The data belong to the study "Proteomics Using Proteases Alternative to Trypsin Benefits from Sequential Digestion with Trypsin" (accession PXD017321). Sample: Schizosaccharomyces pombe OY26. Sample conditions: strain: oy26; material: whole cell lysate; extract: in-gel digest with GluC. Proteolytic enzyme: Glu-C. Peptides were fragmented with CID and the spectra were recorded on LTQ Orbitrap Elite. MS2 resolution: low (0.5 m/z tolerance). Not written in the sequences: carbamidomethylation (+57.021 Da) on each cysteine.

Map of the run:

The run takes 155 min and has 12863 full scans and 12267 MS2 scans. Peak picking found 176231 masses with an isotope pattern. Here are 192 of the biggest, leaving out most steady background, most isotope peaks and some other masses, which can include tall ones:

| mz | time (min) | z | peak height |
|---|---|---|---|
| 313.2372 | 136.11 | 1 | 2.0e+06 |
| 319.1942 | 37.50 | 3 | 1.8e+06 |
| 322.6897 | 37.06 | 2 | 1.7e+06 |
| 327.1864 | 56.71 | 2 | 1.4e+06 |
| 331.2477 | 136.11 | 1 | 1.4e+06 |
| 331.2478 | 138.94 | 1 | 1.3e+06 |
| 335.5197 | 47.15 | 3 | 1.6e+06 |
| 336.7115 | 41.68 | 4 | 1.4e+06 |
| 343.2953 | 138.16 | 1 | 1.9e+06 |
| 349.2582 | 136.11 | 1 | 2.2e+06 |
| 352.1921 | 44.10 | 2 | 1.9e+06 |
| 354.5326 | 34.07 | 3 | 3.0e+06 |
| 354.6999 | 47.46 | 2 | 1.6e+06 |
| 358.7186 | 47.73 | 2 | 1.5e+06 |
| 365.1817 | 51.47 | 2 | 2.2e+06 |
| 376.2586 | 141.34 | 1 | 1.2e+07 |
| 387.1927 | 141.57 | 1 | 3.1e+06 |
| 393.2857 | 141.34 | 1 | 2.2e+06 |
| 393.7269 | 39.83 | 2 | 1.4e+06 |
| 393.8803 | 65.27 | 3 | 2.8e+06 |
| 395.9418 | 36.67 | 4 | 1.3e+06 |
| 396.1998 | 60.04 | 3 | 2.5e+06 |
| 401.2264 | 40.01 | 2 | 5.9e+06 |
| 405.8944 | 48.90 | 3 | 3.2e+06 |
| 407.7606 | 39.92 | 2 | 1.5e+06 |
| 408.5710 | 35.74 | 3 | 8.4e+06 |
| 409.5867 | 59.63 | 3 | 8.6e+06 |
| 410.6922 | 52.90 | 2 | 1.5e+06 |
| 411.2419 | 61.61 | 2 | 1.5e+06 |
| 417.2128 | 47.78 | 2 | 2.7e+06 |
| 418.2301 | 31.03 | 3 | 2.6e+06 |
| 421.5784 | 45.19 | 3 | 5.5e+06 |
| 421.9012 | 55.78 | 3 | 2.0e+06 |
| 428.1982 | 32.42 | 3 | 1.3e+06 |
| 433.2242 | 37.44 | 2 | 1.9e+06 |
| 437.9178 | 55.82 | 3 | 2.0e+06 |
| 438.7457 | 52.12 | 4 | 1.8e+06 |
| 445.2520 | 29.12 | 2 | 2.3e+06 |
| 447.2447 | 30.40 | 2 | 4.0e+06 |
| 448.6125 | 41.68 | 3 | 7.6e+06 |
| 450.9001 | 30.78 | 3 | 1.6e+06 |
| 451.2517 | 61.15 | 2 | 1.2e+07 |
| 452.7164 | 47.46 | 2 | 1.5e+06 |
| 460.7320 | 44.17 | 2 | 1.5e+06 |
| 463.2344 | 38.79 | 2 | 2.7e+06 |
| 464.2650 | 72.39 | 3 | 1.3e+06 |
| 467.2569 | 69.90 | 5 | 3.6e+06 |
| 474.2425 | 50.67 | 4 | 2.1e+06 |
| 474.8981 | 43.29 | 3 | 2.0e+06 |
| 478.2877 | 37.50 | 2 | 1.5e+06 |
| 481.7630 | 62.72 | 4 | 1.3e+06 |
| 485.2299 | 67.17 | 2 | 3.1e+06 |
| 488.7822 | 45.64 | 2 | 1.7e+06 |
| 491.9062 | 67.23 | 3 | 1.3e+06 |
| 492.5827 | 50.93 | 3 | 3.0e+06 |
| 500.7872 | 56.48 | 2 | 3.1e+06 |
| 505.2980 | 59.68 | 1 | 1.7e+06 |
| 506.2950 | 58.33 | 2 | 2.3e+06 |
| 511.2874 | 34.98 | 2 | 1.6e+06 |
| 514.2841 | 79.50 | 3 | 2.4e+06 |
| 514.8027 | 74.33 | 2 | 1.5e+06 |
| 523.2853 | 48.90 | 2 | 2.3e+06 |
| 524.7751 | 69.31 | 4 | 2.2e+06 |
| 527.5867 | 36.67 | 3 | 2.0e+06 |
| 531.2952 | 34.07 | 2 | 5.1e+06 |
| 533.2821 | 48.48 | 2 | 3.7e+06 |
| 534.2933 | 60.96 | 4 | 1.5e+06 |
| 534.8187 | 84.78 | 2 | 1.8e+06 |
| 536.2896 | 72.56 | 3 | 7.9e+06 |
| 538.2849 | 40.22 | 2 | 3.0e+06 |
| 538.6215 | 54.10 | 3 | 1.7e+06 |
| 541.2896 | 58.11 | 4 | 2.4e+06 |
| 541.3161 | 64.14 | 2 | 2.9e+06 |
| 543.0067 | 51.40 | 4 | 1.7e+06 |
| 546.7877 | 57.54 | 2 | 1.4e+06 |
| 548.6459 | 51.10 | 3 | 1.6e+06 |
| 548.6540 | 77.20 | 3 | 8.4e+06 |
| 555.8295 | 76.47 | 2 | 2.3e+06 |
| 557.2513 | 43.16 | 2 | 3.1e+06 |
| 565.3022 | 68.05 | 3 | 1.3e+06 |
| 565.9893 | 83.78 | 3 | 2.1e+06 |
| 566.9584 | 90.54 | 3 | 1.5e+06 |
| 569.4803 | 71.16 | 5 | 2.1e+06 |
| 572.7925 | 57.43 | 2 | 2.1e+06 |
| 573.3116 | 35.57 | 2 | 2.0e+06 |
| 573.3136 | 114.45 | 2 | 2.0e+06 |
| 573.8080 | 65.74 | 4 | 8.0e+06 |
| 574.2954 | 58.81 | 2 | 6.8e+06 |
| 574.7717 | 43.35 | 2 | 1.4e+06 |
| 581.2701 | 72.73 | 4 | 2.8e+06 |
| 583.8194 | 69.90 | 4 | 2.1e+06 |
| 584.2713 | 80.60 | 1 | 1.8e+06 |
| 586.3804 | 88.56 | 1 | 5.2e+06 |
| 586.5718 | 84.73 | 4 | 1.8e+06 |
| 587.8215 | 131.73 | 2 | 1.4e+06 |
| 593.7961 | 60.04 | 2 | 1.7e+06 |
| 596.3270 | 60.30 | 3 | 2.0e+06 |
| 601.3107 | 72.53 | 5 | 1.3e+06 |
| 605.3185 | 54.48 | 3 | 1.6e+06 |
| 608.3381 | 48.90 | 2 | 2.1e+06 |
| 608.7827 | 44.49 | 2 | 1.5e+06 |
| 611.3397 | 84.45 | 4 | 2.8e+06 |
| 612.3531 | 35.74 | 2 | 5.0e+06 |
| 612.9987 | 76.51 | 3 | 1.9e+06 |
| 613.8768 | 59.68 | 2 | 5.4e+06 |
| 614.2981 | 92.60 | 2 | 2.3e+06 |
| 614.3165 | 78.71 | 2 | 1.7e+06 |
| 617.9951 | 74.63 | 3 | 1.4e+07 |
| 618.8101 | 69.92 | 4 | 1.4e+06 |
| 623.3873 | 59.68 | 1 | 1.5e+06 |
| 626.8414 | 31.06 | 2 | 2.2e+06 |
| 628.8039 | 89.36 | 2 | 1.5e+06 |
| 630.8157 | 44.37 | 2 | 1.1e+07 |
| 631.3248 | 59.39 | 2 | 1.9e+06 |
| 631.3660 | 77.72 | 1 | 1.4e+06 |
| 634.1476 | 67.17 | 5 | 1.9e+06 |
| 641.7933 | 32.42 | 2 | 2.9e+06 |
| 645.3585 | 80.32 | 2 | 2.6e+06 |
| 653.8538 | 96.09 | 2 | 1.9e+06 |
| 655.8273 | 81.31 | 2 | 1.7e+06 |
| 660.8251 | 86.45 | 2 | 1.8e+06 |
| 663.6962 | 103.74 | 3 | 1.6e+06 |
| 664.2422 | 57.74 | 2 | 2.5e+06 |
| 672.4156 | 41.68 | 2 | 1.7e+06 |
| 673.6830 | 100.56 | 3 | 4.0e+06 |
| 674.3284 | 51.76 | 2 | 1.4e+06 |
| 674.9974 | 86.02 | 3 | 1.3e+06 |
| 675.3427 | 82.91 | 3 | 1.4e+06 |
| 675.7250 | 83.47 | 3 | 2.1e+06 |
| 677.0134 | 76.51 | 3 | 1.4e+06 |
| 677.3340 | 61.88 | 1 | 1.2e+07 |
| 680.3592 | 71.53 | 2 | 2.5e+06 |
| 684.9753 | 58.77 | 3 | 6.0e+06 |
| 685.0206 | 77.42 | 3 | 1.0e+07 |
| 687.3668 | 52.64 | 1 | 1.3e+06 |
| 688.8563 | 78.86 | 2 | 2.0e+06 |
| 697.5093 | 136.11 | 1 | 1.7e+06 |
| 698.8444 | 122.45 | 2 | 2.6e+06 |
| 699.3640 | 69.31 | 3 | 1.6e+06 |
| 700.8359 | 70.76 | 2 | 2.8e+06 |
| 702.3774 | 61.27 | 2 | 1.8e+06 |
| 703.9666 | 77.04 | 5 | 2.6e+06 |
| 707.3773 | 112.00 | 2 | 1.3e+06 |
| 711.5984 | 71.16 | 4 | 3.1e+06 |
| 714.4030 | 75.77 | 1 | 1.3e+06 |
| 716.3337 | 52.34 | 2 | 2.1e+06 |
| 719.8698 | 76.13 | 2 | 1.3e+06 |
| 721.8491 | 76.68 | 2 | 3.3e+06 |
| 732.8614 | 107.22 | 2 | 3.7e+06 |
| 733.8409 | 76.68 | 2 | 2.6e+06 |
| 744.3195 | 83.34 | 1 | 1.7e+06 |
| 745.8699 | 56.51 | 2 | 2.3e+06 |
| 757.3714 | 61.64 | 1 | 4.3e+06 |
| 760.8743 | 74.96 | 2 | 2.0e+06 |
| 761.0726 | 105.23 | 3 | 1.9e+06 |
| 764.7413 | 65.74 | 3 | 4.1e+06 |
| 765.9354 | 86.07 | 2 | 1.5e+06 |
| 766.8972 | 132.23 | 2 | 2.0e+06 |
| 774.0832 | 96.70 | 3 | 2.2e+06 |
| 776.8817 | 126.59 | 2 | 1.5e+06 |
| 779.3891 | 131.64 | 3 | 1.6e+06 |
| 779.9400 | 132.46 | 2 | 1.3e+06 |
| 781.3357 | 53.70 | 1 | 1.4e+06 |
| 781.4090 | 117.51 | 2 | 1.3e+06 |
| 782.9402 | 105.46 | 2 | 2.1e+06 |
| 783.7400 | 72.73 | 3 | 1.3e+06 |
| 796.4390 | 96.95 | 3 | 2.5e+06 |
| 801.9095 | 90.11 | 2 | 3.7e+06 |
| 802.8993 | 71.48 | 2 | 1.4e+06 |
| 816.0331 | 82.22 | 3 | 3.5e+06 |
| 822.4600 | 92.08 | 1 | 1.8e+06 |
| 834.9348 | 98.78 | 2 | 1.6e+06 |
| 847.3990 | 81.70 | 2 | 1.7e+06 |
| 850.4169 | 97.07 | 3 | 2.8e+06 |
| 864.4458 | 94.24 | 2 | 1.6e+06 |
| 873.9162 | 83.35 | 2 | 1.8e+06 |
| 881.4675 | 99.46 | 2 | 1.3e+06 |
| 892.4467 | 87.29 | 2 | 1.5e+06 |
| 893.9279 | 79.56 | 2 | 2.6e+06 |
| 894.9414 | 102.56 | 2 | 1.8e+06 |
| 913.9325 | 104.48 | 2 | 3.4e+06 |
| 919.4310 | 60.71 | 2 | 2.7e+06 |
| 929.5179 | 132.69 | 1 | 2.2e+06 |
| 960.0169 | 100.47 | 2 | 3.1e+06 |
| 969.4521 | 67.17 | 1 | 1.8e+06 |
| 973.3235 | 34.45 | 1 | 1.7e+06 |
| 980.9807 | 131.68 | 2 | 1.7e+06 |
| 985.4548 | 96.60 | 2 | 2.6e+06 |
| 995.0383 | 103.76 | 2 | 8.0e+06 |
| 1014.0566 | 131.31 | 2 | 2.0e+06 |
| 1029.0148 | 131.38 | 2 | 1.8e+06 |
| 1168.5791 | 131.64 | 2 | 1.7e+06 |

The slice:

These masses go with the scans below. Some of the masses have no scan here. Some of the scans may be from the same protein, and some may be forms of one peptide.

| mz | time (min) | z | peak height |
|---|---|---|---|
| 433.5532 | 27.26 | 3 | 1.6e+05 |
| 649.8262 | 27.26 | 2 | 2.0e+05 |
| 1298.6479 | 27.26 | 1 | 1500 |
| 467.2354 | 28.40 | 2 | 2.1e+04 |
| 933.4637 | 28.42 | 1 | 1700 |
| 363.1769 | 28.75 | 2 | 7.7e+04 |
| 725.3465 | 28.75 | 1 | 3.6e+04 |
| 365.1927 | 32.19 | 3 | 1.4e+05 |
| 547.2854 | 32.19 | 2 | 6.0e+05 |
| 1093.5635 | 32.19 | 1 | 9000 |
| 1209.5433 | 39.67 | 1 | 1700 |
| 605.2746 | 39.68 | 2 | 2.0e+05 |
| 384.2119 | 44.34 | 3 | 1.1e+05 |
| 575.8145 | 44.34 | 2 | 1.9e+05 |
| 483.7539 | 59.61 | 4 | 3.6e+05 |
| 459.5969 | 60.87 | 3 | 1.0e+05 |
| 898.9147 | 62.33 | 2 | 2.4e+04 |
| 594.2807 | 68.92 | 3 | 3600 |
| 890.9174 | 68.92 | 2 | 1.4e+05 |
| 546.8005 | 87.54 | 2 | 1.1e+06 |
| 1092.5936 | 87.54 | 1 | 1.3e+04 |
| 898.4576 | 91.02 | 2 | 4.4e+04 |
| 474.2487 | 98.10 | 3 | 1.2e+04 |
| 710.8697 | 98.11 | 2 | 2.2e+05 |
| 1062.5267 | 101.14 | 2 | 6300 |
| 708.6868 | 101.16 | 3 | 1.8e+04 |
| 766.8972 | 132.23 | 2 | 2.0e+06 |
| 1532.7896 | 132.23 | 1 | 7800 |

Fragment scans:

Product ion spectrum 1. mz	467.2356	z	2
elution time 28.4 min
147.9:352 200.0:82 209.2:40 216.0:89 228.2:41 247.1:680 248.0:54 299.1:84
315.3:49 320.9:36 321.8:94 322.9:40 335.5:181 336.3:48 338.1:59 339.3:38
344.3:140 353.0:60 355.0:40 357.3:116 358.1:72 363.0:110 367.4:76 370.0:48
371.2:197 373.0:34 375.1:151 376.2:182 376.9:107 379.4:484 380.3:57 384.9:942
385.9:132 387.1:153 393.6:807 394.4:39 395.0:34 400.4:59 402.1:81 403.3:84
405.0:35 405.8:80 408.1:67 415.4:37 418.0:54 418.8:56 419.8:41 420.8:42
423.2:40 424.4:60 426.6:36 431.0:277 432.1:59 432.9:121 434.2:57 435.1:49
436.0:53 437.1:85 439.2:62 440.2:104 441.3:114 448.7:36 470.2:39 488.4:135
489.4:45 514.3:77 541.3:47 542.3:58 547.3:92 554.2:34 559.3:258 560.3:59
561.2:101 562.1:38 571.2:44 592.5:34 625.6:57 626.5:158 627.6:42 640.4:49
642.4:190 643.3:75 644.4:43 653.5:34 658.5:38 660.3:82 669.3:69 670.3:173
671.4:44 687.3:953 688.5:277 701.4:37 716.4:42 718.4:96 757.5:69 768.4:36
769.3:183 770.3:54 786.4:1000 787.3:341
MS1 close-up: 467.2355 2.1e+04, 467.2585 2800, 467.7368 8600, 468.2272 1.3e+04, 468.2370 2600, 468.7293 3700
Ions assigned: {"b8": 786.4, "b7": 687.3, "b8++": 393.6, "y2": 247.1, "y1": 147.9, "b8 13C": 787.3, "b7 13C": 688.5, "b6": 559.3, "b8-NH3": 769.3, "b7-NH3": 670.3, "b4": 387.1, "y3": 375.1, "y7": 718.4, "y5": 547.3, "b2": 216.0, "b7-H2O": 669.3, "b6 13C": 560.3, "b6-NH3": 542.3, "b8-NH3 13C": 770.3, "b6-H2O": 541.3, "b7-NH3 13C": 671.4, "b5-H2O": 470.2, "b8-H2O": 768.4}
ID: SKGNTAQVE
Conf.: near certain

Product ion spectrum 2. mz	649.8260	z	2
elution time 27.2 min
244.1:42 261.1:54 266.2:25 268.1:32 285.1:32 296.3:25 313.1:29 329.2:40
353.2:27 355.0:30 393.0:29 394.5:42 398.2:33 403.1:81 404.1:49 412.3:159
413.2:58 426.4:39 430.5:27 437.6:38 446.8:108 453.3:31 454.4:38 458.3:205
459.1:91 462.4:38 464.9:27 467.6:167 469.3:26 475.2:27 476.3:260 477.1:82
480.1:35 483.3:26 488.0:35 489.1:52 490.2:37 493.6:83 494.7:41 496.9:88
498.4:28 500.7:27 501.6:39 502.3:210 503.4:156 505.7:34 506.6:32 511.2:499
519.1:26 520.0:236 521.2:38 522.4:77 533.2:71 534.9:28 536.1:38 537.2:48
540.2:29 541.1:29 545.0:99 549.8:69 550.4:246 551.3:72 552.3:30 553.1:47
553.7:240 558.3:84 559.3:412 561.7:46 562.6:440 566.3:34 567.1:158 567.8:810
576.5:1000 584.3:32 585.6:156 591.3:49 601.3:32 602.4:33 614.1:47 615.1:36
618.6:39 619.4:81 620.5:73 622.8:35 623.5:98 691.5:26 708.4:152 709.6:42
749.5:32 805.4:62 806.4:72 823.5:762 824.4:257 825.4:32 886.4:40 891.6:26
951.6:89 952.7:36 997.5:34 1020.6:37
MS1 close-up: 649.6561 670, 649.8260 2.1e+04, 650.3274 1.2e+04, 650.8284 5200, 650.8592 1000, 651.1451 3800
Ions assigned: {"b10++": 576.5, "b7": 823.5, "y4": 476.3, "b7 13C": 824.4, "b4": 550.4, "b9++": 520.0, "y4-H2O": 458.3, "b7++": 412.3, "b6": 708.4, "b8": 951.6, "y4 13C": 477.1, "b5-H2O": 619.4, "a4": 522.4, "b7-NH3": 806.4, "b4 13C": 551.3, "b7-H2O": 805.4, "y2": 261.1, "y5": 591.3, "b6 13C": 709.6, "y8": 886.4, "b9-H2O": 1020.6, "b8 13C": 952.7, "y9-NH3": 997.5}
ID: KRQHSADQSLE
Conf.: near certain

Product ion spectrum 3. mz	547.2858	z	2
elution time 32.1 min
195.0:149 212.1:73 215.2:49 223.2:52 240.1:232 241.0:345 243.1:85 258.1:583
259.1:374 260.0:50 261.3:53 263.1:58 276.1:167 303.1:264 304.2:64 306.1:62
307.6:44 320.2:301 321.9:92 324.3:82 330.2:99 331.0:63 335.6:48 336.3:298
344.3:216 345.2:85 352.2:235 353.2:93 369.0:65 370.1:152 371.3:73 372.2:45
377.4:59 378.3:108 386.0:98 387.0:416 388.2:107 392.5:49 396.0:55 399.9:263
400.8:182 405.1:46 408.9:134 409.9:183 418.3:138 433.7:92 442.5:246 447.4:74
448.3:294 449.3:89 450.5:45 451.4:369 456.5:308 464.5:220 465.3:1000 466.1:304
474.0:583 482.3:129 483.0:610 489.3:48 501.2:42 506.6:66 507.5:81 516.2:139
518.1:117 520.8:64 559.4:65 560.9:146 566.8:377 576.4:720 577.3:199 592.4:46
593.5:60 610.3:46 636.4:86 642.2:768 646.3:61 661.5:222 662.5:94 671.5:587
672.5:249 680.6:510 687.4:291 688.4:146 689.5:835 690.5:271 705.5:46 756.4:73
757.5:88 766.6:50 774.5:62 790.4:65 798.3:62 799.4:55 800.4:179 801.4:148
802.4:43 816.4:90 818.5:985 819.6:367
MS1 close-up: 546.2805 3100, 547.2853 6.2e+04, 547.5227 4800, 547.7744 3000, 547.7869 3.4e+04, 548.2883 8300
Ions assigned: {"b6": 818.5, "b5": 689.5, "b4": 576.4, "b5-H2O": 671.5, "b7++": 474.0, "b6 13C": 819.6, "b2": 320.2, "b3": 448.3, "b5 13C": 690.5, "b2-NH3": 303.1, "b5-H2O 13C": 672.5, "b4 13C": 577.3, "b6-H2O": 800.4, "y2": 276.1, "b3 13C": 449.3, "y6-H2O": 756.4, "b4-NH3": 559.4, "y5": 646.3, "y3": 405.1, "y4-NH3": 501.2}
ID: YRQKIEQE
Conf.: near certain

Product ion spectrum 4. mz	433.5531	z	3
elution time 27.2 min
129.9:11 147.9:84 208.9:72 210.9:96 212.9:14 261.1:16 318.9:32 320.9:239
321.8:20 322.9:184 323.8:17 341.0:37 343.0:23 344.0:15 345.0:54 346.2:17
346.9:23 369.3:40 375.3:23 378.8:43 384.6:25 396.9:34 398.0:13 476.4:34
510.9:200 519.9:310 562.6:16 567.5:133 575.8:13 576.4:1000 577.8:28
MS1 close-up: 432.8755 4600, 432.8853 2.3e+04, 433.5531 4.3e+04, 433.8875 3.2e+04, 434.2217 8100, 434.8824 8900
Ions assigned: {"b10++": 576.4, "b9++": 519.9, "b9-H2O++": 510.9, "y6-H2O++": 322.9, "b10-H2O++": 567.5, "y1": 147.9}
ID: KRQHSADQSLE
Conf.: very likely

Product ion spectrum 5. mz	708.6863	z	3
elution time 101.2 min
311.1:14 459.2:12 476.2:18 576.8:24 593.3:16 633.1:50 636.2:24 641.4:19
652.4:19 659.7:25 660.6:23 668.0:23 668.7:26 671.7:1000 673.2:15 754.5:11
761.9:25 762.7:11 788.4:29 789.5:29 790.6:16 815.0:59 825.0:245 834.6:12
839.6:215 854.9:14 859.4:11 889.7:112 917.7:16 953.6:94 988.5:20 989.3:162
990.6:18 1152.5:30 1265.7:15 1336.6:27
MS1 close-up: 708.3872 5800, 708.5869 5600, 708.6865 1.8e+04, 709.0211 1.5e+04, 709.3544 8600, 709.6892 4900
Ions assigned: {"b15++": 825.0, "b18++ or y18-H2O++": 989.3, "b16++": 889.7, "b17++": 953.6, "b11++": 633.1, "b10": 1152.5, "y7": 788.4, "b12": 1336.6, "b12++": 668.7, "b10++": 576.8, "b17+++": 636.2, "y4": 476.2, "b11": 1265.7}
ID: [+42.0106]-STTSREDAVYLAKLAEQAE
Conf.: near certain

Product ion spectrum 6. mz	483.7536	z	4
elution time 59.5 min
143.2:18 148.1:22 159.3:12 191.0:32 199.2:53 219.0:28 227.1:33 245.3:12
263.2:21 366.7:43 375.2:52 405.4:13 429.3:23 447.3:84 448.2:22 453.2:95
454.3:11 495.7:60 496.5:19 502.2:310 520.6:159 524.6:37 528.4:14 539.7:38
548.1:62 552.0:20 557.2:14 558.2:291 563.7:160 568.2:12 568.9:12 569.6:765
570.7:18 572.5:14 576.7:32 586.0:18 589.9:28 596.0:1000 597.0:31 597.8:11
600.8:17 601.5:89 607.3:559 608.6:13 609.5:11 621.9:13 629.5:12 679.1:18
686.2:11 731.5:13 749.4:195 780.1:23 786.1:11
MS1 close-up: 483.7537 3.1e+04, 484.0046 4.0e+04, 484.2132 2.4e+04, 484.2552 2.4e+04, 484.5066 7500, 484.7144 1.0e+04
Ions assigned: {"y2-H2O": 227.1, "b8++": 429.3}
ID: GKWTAQNALEM[+15.9949]GTPVSLI
Conf.: long shot
Competing matches: QKEESKGN[+0.9840]TAQVELIKE (long shot); Q[+0.9840]KEESKGNTAQVELIKE (long shot); QKEESKGNTAQ[+0.9840]VELIKE (long shot)

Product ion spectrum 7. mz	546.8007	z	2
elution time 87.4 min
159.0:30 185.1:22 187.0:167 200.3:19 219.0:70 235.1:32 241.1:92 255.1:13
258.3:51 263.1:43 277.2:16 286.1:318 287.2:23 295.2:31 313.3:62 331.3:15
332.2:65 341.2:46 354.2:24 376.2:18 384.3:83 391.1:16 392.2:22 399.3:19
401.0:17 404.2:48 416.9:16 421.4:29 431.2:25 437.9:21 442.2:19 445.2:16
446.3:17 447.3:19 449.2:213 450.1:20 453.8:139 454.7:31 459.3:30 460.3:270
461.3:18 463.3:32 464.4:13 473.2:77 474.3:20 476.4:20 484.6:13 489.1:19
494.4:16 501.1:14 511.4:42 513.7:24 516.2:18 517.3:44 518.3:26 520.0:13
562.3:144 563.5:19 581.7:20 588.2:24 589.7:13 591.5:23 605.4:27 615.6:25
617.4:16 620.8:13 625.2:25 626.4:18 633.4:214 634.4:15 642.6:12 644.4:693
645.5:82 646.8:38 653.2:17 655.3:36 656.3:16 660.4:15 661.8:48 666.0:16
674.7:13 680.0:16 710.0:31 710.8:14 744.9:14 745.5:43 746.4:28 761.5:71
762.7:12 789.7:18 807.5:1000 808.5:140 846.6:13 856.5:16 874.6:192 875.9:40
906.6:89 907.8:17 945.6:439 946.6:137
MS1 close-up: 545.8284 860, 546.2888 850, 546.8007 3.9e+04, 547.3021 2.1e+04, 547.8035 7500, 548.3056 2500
Ions assigned: {"y7": 807.5, "y6": 644.4, "b9": 945.6, "b3": 286.1, "y4": 460.3, "b6": 633.4, "b4": 449.2, "b8": 874.6, "b2": 187.0, "b5": 562.3, "y7 13C": 808.5, "y8++": 453.8, "b9 13C": 946.6, "y8": 906.6, "y6 13C": 645.5, "b7": 761.5, "y2": 219.0, "y3": 332.2, "a6": 605.4, "b4-H2O": 431.2, "b4 13C": 450.1, "b5 13C": 563.5, "y4 13C": 461.3, "y8 13C": 907.8, "b6 13C": 634.4, "b7 13C": 762.7}
ID: DAVYLAKLAE
Conf.: near certain

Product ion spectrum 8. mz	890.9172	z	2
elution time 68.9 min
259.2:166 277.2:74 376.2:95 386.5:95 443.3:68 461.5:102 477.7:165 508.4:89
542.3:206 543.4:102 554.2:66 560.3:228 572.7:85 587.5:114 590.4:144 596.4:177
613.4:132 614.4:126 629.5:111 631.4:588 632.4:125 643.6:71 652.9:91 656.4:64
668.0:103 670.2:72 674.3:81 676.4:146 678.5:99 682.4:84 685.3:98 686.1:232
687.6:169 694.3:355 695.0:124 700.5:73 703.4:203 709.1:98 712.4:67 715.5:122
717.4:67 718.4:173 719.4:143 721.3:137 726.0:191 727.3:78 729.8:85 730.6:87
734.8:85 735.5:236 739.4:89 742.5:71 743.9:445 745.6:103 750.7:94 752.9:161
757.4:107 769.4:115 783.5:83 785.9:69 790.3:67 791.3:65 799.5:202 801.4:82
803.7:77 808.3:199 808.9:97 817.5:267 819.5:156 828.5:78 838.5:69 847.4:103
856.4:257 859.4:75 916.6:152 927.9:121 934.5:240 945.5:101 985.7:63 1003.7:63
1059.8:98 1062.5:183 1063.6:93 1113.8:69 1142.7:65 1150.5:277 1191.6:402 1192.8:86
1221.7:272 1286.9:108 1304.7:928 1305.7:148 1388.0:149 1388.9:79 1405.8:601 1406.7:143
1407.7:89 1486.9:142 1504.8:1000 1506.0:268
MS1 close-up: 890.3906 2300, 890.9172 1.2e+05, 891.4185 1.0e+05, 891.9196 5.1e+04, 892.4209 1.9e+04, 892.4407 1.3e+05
Ions assigned: {"b14": 1504.8, "b12": 1304.7, "b13": 1405.8, "b6": 631.4, "b14-H2O++": 743.9, "b11": 1191.6, "y10": 1150.5, "y11": 1221.7, "b14 13C": 1506.0, "b9": 934.5, "b5": 560.3, "b5-H2O": 542.3, "b10": 1062.5, "b7": 718.4, "y2-H2O": 259.2, "b8": 819.5, "b9-H2O": 916.6, "b12 13C": 1305.7, "y5": 590.4, "y6": 719.4, "b13 13C": 1406.7, "b6-H2O": 613.4, "b6 13C": 632.4, "y7": 847.4, "y8-NH3": 945.5, "y3": 376.2, "y9": 1063.6, "y13": 1407.7, "b8-H2O": 801.4, "y2": 277.2, "b7-H2O": 700.5, "b4-H2O": 443.3}
ID: NMKSVASTDQELTVEE
Conf.: near certain

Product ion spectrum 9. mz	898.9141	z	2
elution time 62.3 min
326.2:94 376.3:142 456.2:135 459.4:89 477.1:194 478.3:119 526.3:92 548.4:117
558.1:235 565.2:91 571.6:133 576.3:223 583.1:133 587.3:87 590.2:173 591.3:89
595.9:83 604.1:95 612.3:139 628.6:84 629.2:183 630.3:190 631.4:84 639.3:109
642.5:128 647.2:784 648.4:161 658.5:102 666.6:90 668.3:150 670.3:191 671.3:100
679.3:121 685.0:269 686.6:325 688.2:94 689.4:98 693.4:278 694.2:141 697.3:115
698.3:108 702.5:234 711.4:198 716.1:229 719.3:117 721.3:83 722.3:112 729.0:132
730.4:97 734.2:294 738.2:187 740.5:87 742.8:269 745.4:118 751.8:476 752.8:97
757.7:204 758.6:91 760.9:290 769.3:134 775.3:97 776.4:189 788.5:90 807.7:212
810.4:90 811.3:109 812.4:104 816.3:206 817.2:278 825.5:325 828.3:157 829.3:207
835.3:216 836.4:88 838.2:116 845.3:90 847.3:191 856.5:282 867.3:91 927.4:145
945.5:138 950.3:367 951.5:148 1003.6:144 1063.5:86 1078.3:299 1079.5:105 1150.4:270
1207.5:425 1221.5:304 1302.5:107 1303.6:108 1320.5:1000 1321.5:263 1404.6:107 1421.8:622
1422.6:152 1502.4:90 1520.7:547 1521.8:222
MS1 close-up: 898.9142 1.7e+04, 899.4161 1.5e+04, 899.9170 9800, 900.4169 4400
Against scan 8, the neutral mass is about 15.99 Da heavier. Recurring here: that scan's y5, y6, y7, y10 and y11. Moved by the same mass: that scan's b5 to 576.3, b6 to 647.2, b7 to 734.2, b8 to 835.3, b9 to 950.3.
Ions assigned: {"y12": 1320.5, "b6": 647.2, "b13": 1421.8, "b14": 1520.7, "b11": 1207.5, "b9": 950.3, "b15++": 825.5, "y11": 1221.5, "b10": 1078.3, "b7": 734.2, "y10": 1150.4, "y12 13C": 1321.5, "b5-H2O": 558.1, "b5": 576.3, "b14 13C": 1521.8, "b8": 835.3, "y7-H2O": 829.3, "y4 or b4": 477.1, "y7": 847.3, "b6-H2O": 629.2, "y5": 590.2, "b13 13C": 1422.6, "b9 13C": 951.5, "y6": 719.3, "b12-H2O or y12-H2O": 1302.5, "b10 13C": 1079.5, "y5 13C": 591.3, "b8 13C": 836.4}
ID: NM[+15.9949]KSVASTDQELTVEE
Conf.: near certain

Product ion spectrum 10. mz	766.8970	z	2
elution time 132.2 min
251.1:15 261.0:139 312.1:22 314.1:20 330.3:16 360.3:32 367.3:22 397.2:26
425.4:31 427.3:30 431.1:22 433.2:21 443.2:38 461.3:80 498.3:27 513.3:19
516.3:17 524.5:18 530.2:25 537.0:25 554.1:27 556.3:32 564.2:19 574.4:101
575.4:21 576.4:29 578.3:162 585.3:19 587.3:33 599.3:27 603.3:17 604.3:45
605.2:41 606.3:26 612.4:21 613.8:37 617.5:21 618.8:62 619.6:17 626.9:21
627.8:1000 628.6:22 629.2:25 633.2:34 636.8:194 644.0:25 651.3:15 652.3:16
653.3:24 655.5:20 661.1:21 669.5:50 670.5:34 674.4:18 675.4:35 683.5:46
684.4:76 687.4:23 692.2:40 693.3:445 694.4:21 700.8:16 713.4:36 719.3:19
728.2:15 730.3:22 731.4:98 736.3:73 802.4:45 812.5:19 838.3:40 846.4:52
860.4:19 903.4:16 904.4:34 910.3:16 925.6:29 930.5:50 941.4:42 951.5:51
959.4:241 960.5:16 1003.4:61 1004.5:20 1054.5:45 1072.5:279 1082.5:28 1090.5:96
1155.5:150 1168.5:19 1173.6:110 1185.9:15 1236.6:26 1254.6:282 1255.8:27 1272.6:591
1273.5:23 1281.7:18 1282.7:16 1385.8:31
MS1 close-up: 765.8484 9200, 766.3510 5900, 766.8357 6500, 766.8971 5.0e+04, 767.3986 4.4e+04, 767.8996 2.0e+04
Ions assigned: {"b11": 1272.6, "b11-H2O": 1254.6, "b9": 1072.5, "b8": 959.4, "b10-H2O": 1155.5, "y2": 261.0, "b10": 1173.6, "y5": 574.4, "b6": 731.4, "y9": 1090.5, "y4": 461.3, "b7": 846.4, "y6-H2O": 669.5, "y8": 930.5, "b9-H2O": 1054.5, "y7": 802.4, "b8-H2O": 941.4, "b6-H2O": 713.4, "y5-H2O": 556.3, "y3": 360.3, "b12": 1385.8, "b11 13C": 1273.5, "y6": 687.4, "b3-H2O": 312.1, "b8 13C": 960.5}
ID: LDTICQDILTVLE
Conf.: near certain

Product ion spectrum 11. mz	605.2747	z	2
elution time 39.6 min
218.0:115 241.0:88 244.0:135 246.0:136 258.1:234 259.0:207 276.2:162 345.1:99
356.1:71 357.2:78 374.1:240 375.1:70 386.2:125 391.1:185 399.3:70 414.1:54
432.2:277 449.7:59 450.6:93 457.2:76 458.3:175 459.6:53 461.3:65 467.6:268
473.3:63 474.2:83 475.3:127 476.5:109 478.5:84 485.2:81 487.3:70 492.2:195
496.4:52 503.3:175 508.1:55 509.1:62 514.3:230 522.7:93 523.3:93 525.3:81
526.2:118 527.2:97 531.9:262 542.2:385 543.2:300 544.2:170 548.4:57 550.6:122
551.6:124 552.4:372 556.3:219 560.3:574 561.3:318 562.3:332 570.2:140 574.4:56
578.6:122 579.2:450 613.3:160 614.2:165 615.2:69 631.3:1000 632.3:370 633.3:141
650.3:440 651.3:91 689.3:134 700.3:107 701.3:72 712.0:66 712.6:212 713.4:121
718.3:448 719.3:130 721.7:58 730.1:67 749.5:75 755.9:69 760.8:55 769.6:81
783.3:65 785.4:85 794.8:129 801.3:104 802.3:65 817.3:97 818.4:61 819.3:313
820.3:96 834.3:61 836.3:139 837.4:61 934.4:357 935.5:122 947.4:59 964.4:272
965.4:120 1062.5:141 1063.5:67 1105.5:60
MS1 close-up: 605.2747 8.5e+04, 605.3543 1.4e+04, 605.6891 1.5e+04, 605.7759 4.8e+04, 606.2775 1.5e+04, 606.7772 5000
Against scan 8, the neutral mass is about 571.28 Da lighter. Shared peaks include scan 8's b5, b6, b7, b8, b9 and b10. Shifted by that mass: that scan's y7 to 276.2 (y2 here), y9 to 492.2 (y4 here), y10 to 579.2 (y5 here), y11 to 650.3 (y6 here), y13 to 836.3 (y8 here).
Ions assigned: {"b6": 631.3, "b5": 560.3, "y5": 579.2, "b7": 718.3, "y6": 650.3, "b5-H2O": 542.2, "b6 13C": 632.3, "b9": 934.4, "b8": 819.3, "y9": 964.4, "b3 or y3-NH3": 374.1, "y2-H2O": 258.1, "y4": 492.2, "y3": 391.1, "y2": 276.2, "b6-H2O": 613.3, "b10": 1062.5, "y8": 836.3, "b2": 246.0, "b7 13C": 719.3, "b9 13C": 935.5, "y9 13C": 965.4, "a2": 218.0, "b7-H2O": 700.3, "b8-H2O": 801.3, "b8 13C": 820.3, "y6 13C": 651.3, "b3-NH3": 357.2, "y7": 749.5, "b3-H2O": 356.1, "b10 13C": 1063.5, "b4": 461.3, "y8 13C": 837.4, "y9-NH3": 947.4, "y10++": 548.4}
ID: NMKSVASTDQE
Conf.: near certain

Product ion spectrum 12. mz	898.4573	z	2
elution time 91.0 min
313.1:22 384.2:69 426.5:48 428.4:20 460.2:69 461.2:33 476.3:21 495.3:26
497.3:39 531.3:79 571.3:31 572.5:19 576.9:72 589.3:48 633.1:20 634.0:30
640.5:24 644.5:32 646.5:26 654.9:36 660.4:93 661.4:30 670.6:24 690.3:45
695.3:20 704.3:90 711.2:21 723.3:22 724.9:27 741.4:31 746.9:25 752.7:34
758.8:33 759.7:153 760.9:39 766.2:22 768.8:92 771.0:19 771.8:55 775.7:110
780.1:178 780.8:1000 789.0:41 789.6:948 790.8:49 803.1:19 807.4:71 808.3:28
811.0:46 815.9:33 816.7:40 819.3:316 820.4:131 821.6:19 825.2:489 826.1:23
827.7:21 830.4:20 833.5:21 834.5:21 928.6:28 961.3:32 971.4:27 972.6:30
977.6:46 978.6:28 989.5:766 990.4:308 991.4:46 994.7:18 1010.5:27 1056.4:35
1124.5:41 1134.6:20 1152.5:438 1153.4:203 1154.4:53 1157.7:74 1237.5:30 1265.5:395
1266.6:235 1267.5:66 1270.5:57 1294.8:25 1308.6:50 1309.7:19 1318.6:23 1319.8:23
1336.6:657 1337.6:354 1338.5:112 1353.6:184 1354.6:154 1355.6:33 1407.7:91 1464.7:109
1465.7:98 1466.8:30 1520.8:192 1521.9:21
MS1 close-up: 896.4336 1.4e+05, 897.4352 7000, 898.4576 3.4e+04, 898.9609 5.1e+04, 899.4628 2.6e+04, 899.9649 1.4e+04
Compared with scan 5, this peptide measures about 328.14 Da lighter. Recurring here: scan 5's b10, b11 and b12. Shifted by that mass, divided by the ion's charge: that scan's b17++ to 789.6 (b14++ here), y7 to 460.2 (y4 here).
Ions assigned: {"b14++": 789.6, "b9": 989.5, "b12": 1336.6, "b15++ or y15-H2O++": 825.2, "b10": 1152.5, "b11": 1265.5, "b12 13C": 1337.6, "b7": 819.3, "b9 13C": 990.4, "b11 13C": 1266.6, "b10 13C": 1153.4, "b7 13C": 820.4, "y13 or b13": 1464.7, "b6": 704.3, "y5": 531.3, "y7": 807.4, "y4": 460.2, "a12": 1308.6, "y9": 977.6, "a10": 1124.5, "a11": 1237.5, "y9 13C": 978.6, "y7 13C": 808.3, "b9-H2O": 971.4, "b12-H2O": 1318.6, "b10-H2O": 1134.6}
ID: [+42.0106]-STTSREDAVYLAKLAE
Conf.: near certain

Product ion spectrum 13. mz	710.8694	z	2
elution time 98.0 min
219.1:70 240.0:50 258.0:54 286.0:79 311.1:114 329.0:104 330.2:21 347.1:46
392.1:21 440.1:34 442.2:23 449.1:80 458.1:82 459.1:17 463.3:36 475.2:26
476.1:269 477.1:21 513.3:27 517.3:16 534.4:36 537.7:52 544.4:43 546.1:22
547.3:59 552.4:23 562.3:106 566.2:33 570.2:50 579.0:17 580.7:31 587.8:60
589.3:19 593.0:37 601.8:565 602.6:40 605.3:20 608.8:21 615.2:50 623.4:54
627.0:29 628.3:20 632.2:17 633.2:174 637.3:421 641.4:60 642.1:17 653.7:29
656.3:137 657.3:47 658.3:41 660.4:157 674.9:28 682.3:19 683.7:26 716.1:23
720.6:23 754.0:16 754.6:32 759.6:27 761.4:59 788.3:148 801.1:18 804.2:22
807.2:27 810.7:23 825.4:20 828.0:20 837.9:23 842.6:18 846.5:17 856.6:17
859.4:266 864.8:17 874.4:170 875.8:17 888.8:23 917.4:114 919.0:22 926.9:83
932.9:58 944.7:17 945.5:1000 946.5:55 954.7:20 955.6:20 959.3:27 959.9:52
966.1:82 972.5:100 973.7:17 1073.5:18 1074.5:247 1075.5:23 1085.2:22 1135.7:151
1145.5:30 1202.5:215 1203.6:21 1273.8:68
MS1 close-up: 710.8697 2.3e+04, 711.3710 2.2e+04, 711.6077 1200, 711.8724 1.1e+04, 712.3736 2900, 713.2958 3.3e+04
Relative to scan 7, the neutral mass is about 328.14 Da heavier. Shared peaks include scan 7's b3, b4, b5, b6, b7, b8, b9 and y2. Shifted by that mass: scan 7's y3 to 660.4 (y6 here), y4 to 788.3 (y7 here), y6 to 972.5 (y9 here), y7 to 1135.7 (y10 here).
Ions assigned: {"b9": 945.5, "b11++": 601.8, "b12++": 637.3, "y4": 476.1, "y8": 859.4, "b10": 1074.5, "b11": 1202.5, "b6": 633.2, "b8": 874.4, "y6": 660.4, "y10": 1135.7, "y7": 788.3, "b5": 562.3, "y3-H2O": 329.0, "y9": 972.5, "y4-H2O": 458.1, "b4": 449.1, "b3": 286.0, "y2": 219.1, "b12": 1273.8, "b7": 761.4, "b9 13C": 946.5, "a3": 258.0, "b6-H2O": 615.2, "y3": 347.1, "b10 13C": 1075.5, "b11 13C": 1203.6, "y4 13C": 477.1}
ID: DAVYLAKLAEQAE
Conf.: near certain

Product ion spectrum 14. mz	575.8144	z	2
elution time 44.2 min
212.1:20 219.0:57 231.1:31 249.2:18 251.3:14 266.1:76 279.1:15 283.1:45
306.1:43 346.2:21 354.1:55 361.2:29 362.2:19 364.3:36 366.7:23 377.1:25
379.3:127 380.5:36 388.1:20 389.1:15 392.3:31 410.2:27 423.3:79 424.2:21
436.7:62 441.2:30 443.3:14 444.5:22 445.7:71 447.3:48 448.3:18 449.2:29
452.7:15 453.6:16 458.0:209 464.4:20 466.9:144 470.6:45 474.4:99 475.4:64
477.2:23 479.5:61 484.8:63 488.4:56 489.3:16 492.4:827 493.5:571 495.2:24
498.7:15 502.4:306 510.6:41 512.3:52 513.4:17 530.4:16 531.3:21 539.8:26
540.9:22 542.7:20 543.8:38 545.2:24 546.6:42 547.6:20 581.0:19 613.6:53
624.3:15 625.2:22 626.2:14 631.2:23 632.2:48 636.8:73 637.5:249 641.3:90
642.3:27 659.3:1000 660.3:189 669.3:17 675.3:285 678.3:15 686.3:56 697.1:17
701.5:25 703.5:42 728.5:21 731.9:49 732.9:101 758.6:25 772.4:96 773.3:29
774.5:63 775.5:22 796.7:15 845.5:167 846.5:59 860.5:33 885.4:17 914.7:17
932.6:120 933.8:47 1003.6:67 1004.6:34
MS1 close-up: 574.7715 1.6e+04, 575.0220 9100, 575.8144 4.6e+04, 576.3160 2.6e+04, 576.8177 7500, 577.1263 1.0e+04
Ions assigned: {"y7": 659.3, "b4": 492.4, "b10++": 502.4, "b9-H2O++": 458.0, "y7 13C": 660.3, "b8": 845.5, "b9++": 466.9, "b3": 379.3, "b9": 932.6, "b4-H2O": 474.4, "y8": 772.4, "y7-H2O": 641.3, "b2": 266.1, "b10": 1003.6, "b7": 774.5, "b8 13C": 846.5, "b9 13C": 933.8, "y3": 306.1, "b6": 703.5, "y8 13C": 773.3, "b3-H2O": 361.2, "y4": 377.1, "y6-NH3": 545.2, "b7 13C": 775.5}
ID: KHLIPNAASAE
Conf.: near certain

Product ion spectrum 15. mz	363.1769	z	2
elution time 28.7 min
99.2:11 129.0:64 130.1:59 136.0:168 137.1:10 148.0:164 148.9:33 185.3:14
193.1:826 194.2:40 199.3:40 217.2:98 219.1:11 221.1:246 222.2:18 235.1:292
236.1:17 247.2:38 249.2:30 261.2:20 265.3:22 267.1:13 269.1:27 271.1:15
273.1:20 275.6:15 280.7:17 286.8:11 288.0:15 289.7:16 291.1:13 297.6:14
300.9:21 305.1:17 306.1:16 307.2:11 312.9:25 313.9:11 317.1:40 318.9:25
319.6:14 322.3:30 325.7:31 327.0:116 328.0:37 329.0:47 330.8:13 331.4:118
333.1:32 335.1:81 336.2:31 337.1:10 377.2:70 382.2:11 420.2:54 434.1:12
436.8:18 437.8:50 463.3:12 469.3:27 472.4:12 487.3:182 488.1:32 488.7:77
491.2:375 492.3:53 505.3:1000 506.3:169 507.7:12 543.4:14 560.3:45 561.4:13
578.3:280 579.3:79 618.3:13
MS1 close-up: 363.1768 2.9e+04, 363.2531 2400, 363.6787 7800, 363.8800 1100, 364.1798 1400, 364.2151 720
Ions assigned: {"y5": 505.3, "a2": 193.1, "b5": 491.2, "y2": 235.1, "b6": 578.3, "b2": 221.1, "y5-H2O": 487.3, "y5 13C": 506.3, "immonium Y": 136.0, "y1": 148.0, "b6 13C": 579.3, "y4": 377.2, "b4": 420.2, "b5 13C": 492.3, "b6-H2O": 560.3, "y5-H2O 13C": 488.1, "b6-H2O 13C": 561.4}
ID: GYKAASE
Conf.: near certain

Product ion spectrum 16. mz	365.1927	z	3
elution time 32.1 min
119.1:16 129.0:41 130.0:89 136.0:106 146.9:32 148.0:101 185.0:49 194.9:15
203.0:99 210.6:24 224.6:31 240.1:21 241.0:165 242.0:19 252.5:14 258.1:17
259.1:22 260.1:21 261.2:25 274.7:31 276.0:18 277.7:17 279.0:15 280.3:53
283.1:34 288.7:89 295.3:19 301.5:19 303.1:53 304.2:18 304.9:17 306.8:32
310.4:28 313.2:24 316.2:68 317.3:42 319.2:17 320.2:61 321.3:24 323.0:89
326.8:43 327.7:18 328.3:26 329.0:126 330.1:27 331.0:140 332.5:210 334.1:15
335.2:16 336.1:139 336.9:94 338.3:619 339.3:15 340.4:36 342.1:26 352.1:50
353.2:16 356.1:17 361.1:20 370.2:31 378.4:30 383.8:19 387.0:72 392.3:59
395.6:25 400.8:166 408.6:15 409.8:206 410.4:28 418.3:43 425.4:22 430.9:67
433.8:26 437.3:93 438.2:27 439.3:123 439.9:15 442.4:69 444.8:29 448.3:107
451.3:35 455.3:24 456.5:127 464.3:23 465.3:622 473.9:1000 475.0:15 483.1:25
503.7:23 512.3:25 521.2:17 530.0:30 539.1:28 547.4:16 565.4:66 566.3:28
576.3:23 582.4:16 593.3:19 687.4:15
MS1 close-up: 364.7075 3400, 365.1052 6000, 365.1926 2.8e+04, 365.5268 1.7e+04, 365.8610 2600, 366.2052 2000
The same neutral mass as scan 3, at another charge and at about the same time. Shared peaks include scan 3's b2, b3, b4 and b7++.
Ions assigned: {"b7++": 473.9, "b6++": 409.8, "b6-H2O++": 400.8, "b5-H2O++": 336.1, "b3": 448.3, "immonium Y": 136.0, "y1": 148.0, "y1-H2O": 130.0, "b4++": 288.7, "b2": 320.2, "b4": 576.3}
ID: YRQKIEQE
Conf.: near certain

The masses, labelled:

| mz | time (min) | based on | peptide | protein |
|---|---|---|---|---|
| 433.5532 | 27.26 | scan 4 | KRQHSADQSLE | rad24 |
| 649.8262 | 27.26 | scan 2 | KRQHSADQSLE | rad24 |
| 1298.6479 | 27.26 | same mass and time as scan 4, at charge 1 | KRQHSADQSLE | rad24 |
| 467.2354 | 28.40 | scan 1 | SKGNTAQVE | rad24 |
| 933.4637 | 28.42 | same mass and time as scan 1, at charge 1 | SKGNTAQVE | rad24 |
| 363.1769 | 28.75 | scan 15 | GYKAASE | rad24 |
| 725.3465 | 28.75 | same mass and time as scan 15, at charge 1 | GYKAASE | rad24 |
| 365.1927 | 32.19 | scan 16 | YRQKIEQE | rad24 |
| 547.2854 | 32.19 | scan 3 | YRQKIEQE | rad24 |
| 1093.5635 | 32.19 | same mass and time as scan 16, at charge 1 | YRQKIEQE | rad24 |
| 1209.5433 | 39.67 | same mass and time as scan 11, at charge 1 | NMKSVASTDQE | rad24 |
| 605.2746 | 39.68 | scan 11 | NMKSVASTDQE | rad24 |
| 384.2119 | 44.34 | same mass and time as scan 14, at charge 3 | KHLIPNAASAE | rad24 |
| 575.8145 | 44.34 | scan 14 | KHLIPNAASAE | rad24 |
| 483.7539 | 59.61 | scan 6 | GKWTAQNALEM[+15.9949]GTPVSLI (only a guess) | - |
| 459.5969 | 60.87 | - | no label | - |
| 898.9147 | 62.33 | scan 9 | NM[+15.9949]KSVASTDQELTVEE | rad24 |
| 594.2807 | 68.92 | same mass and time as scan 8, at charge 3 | NMKSVASTDQELTVEE | rad24 |
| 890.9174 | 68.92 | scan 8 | NMKSVASTDQELTVEE | rad24 |
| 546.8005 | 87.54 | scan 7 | DAVYLAKLAE | rad24 |
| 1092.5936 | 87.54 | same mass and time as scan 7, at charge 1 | DAVYLAKLAE | rad24 |
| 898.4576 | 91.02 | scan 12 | [+42.0106]-STTSREDAVYLAKLAE | rad24 |
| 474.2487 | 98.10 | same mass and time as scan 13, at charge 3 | DAVYLAKLAEQAE | rad24 |
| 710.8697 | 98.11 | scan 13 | DAVYLAKLAEQAE | rad24 |
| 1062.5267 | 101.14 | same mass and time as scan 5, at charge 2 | [+42.0106]-STTSREDAVYLAKLAEQAE | rad24 |
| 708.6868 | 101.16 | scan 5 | [+42.0106]-STTSREDAVYLAKLAEQAE | rad24 |
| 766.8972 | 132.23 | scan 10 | LDTICQDILTVLE | rad24 |
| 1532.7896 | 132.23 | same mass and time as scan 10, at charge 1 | LDTICQDILTVLE | rad24 |

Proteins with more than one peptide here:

- Scans 1, 2, 3, 4, 5, 7, 8, 9, 10, 11, 12, 13, 14, 15 and 16: 12 peptides of Checkpoint signal transducer rad24 (rad24, P42656). These scans cover residues 2-20, 28-43, 74-82, 87-118 and 142-159 of its 270 residues.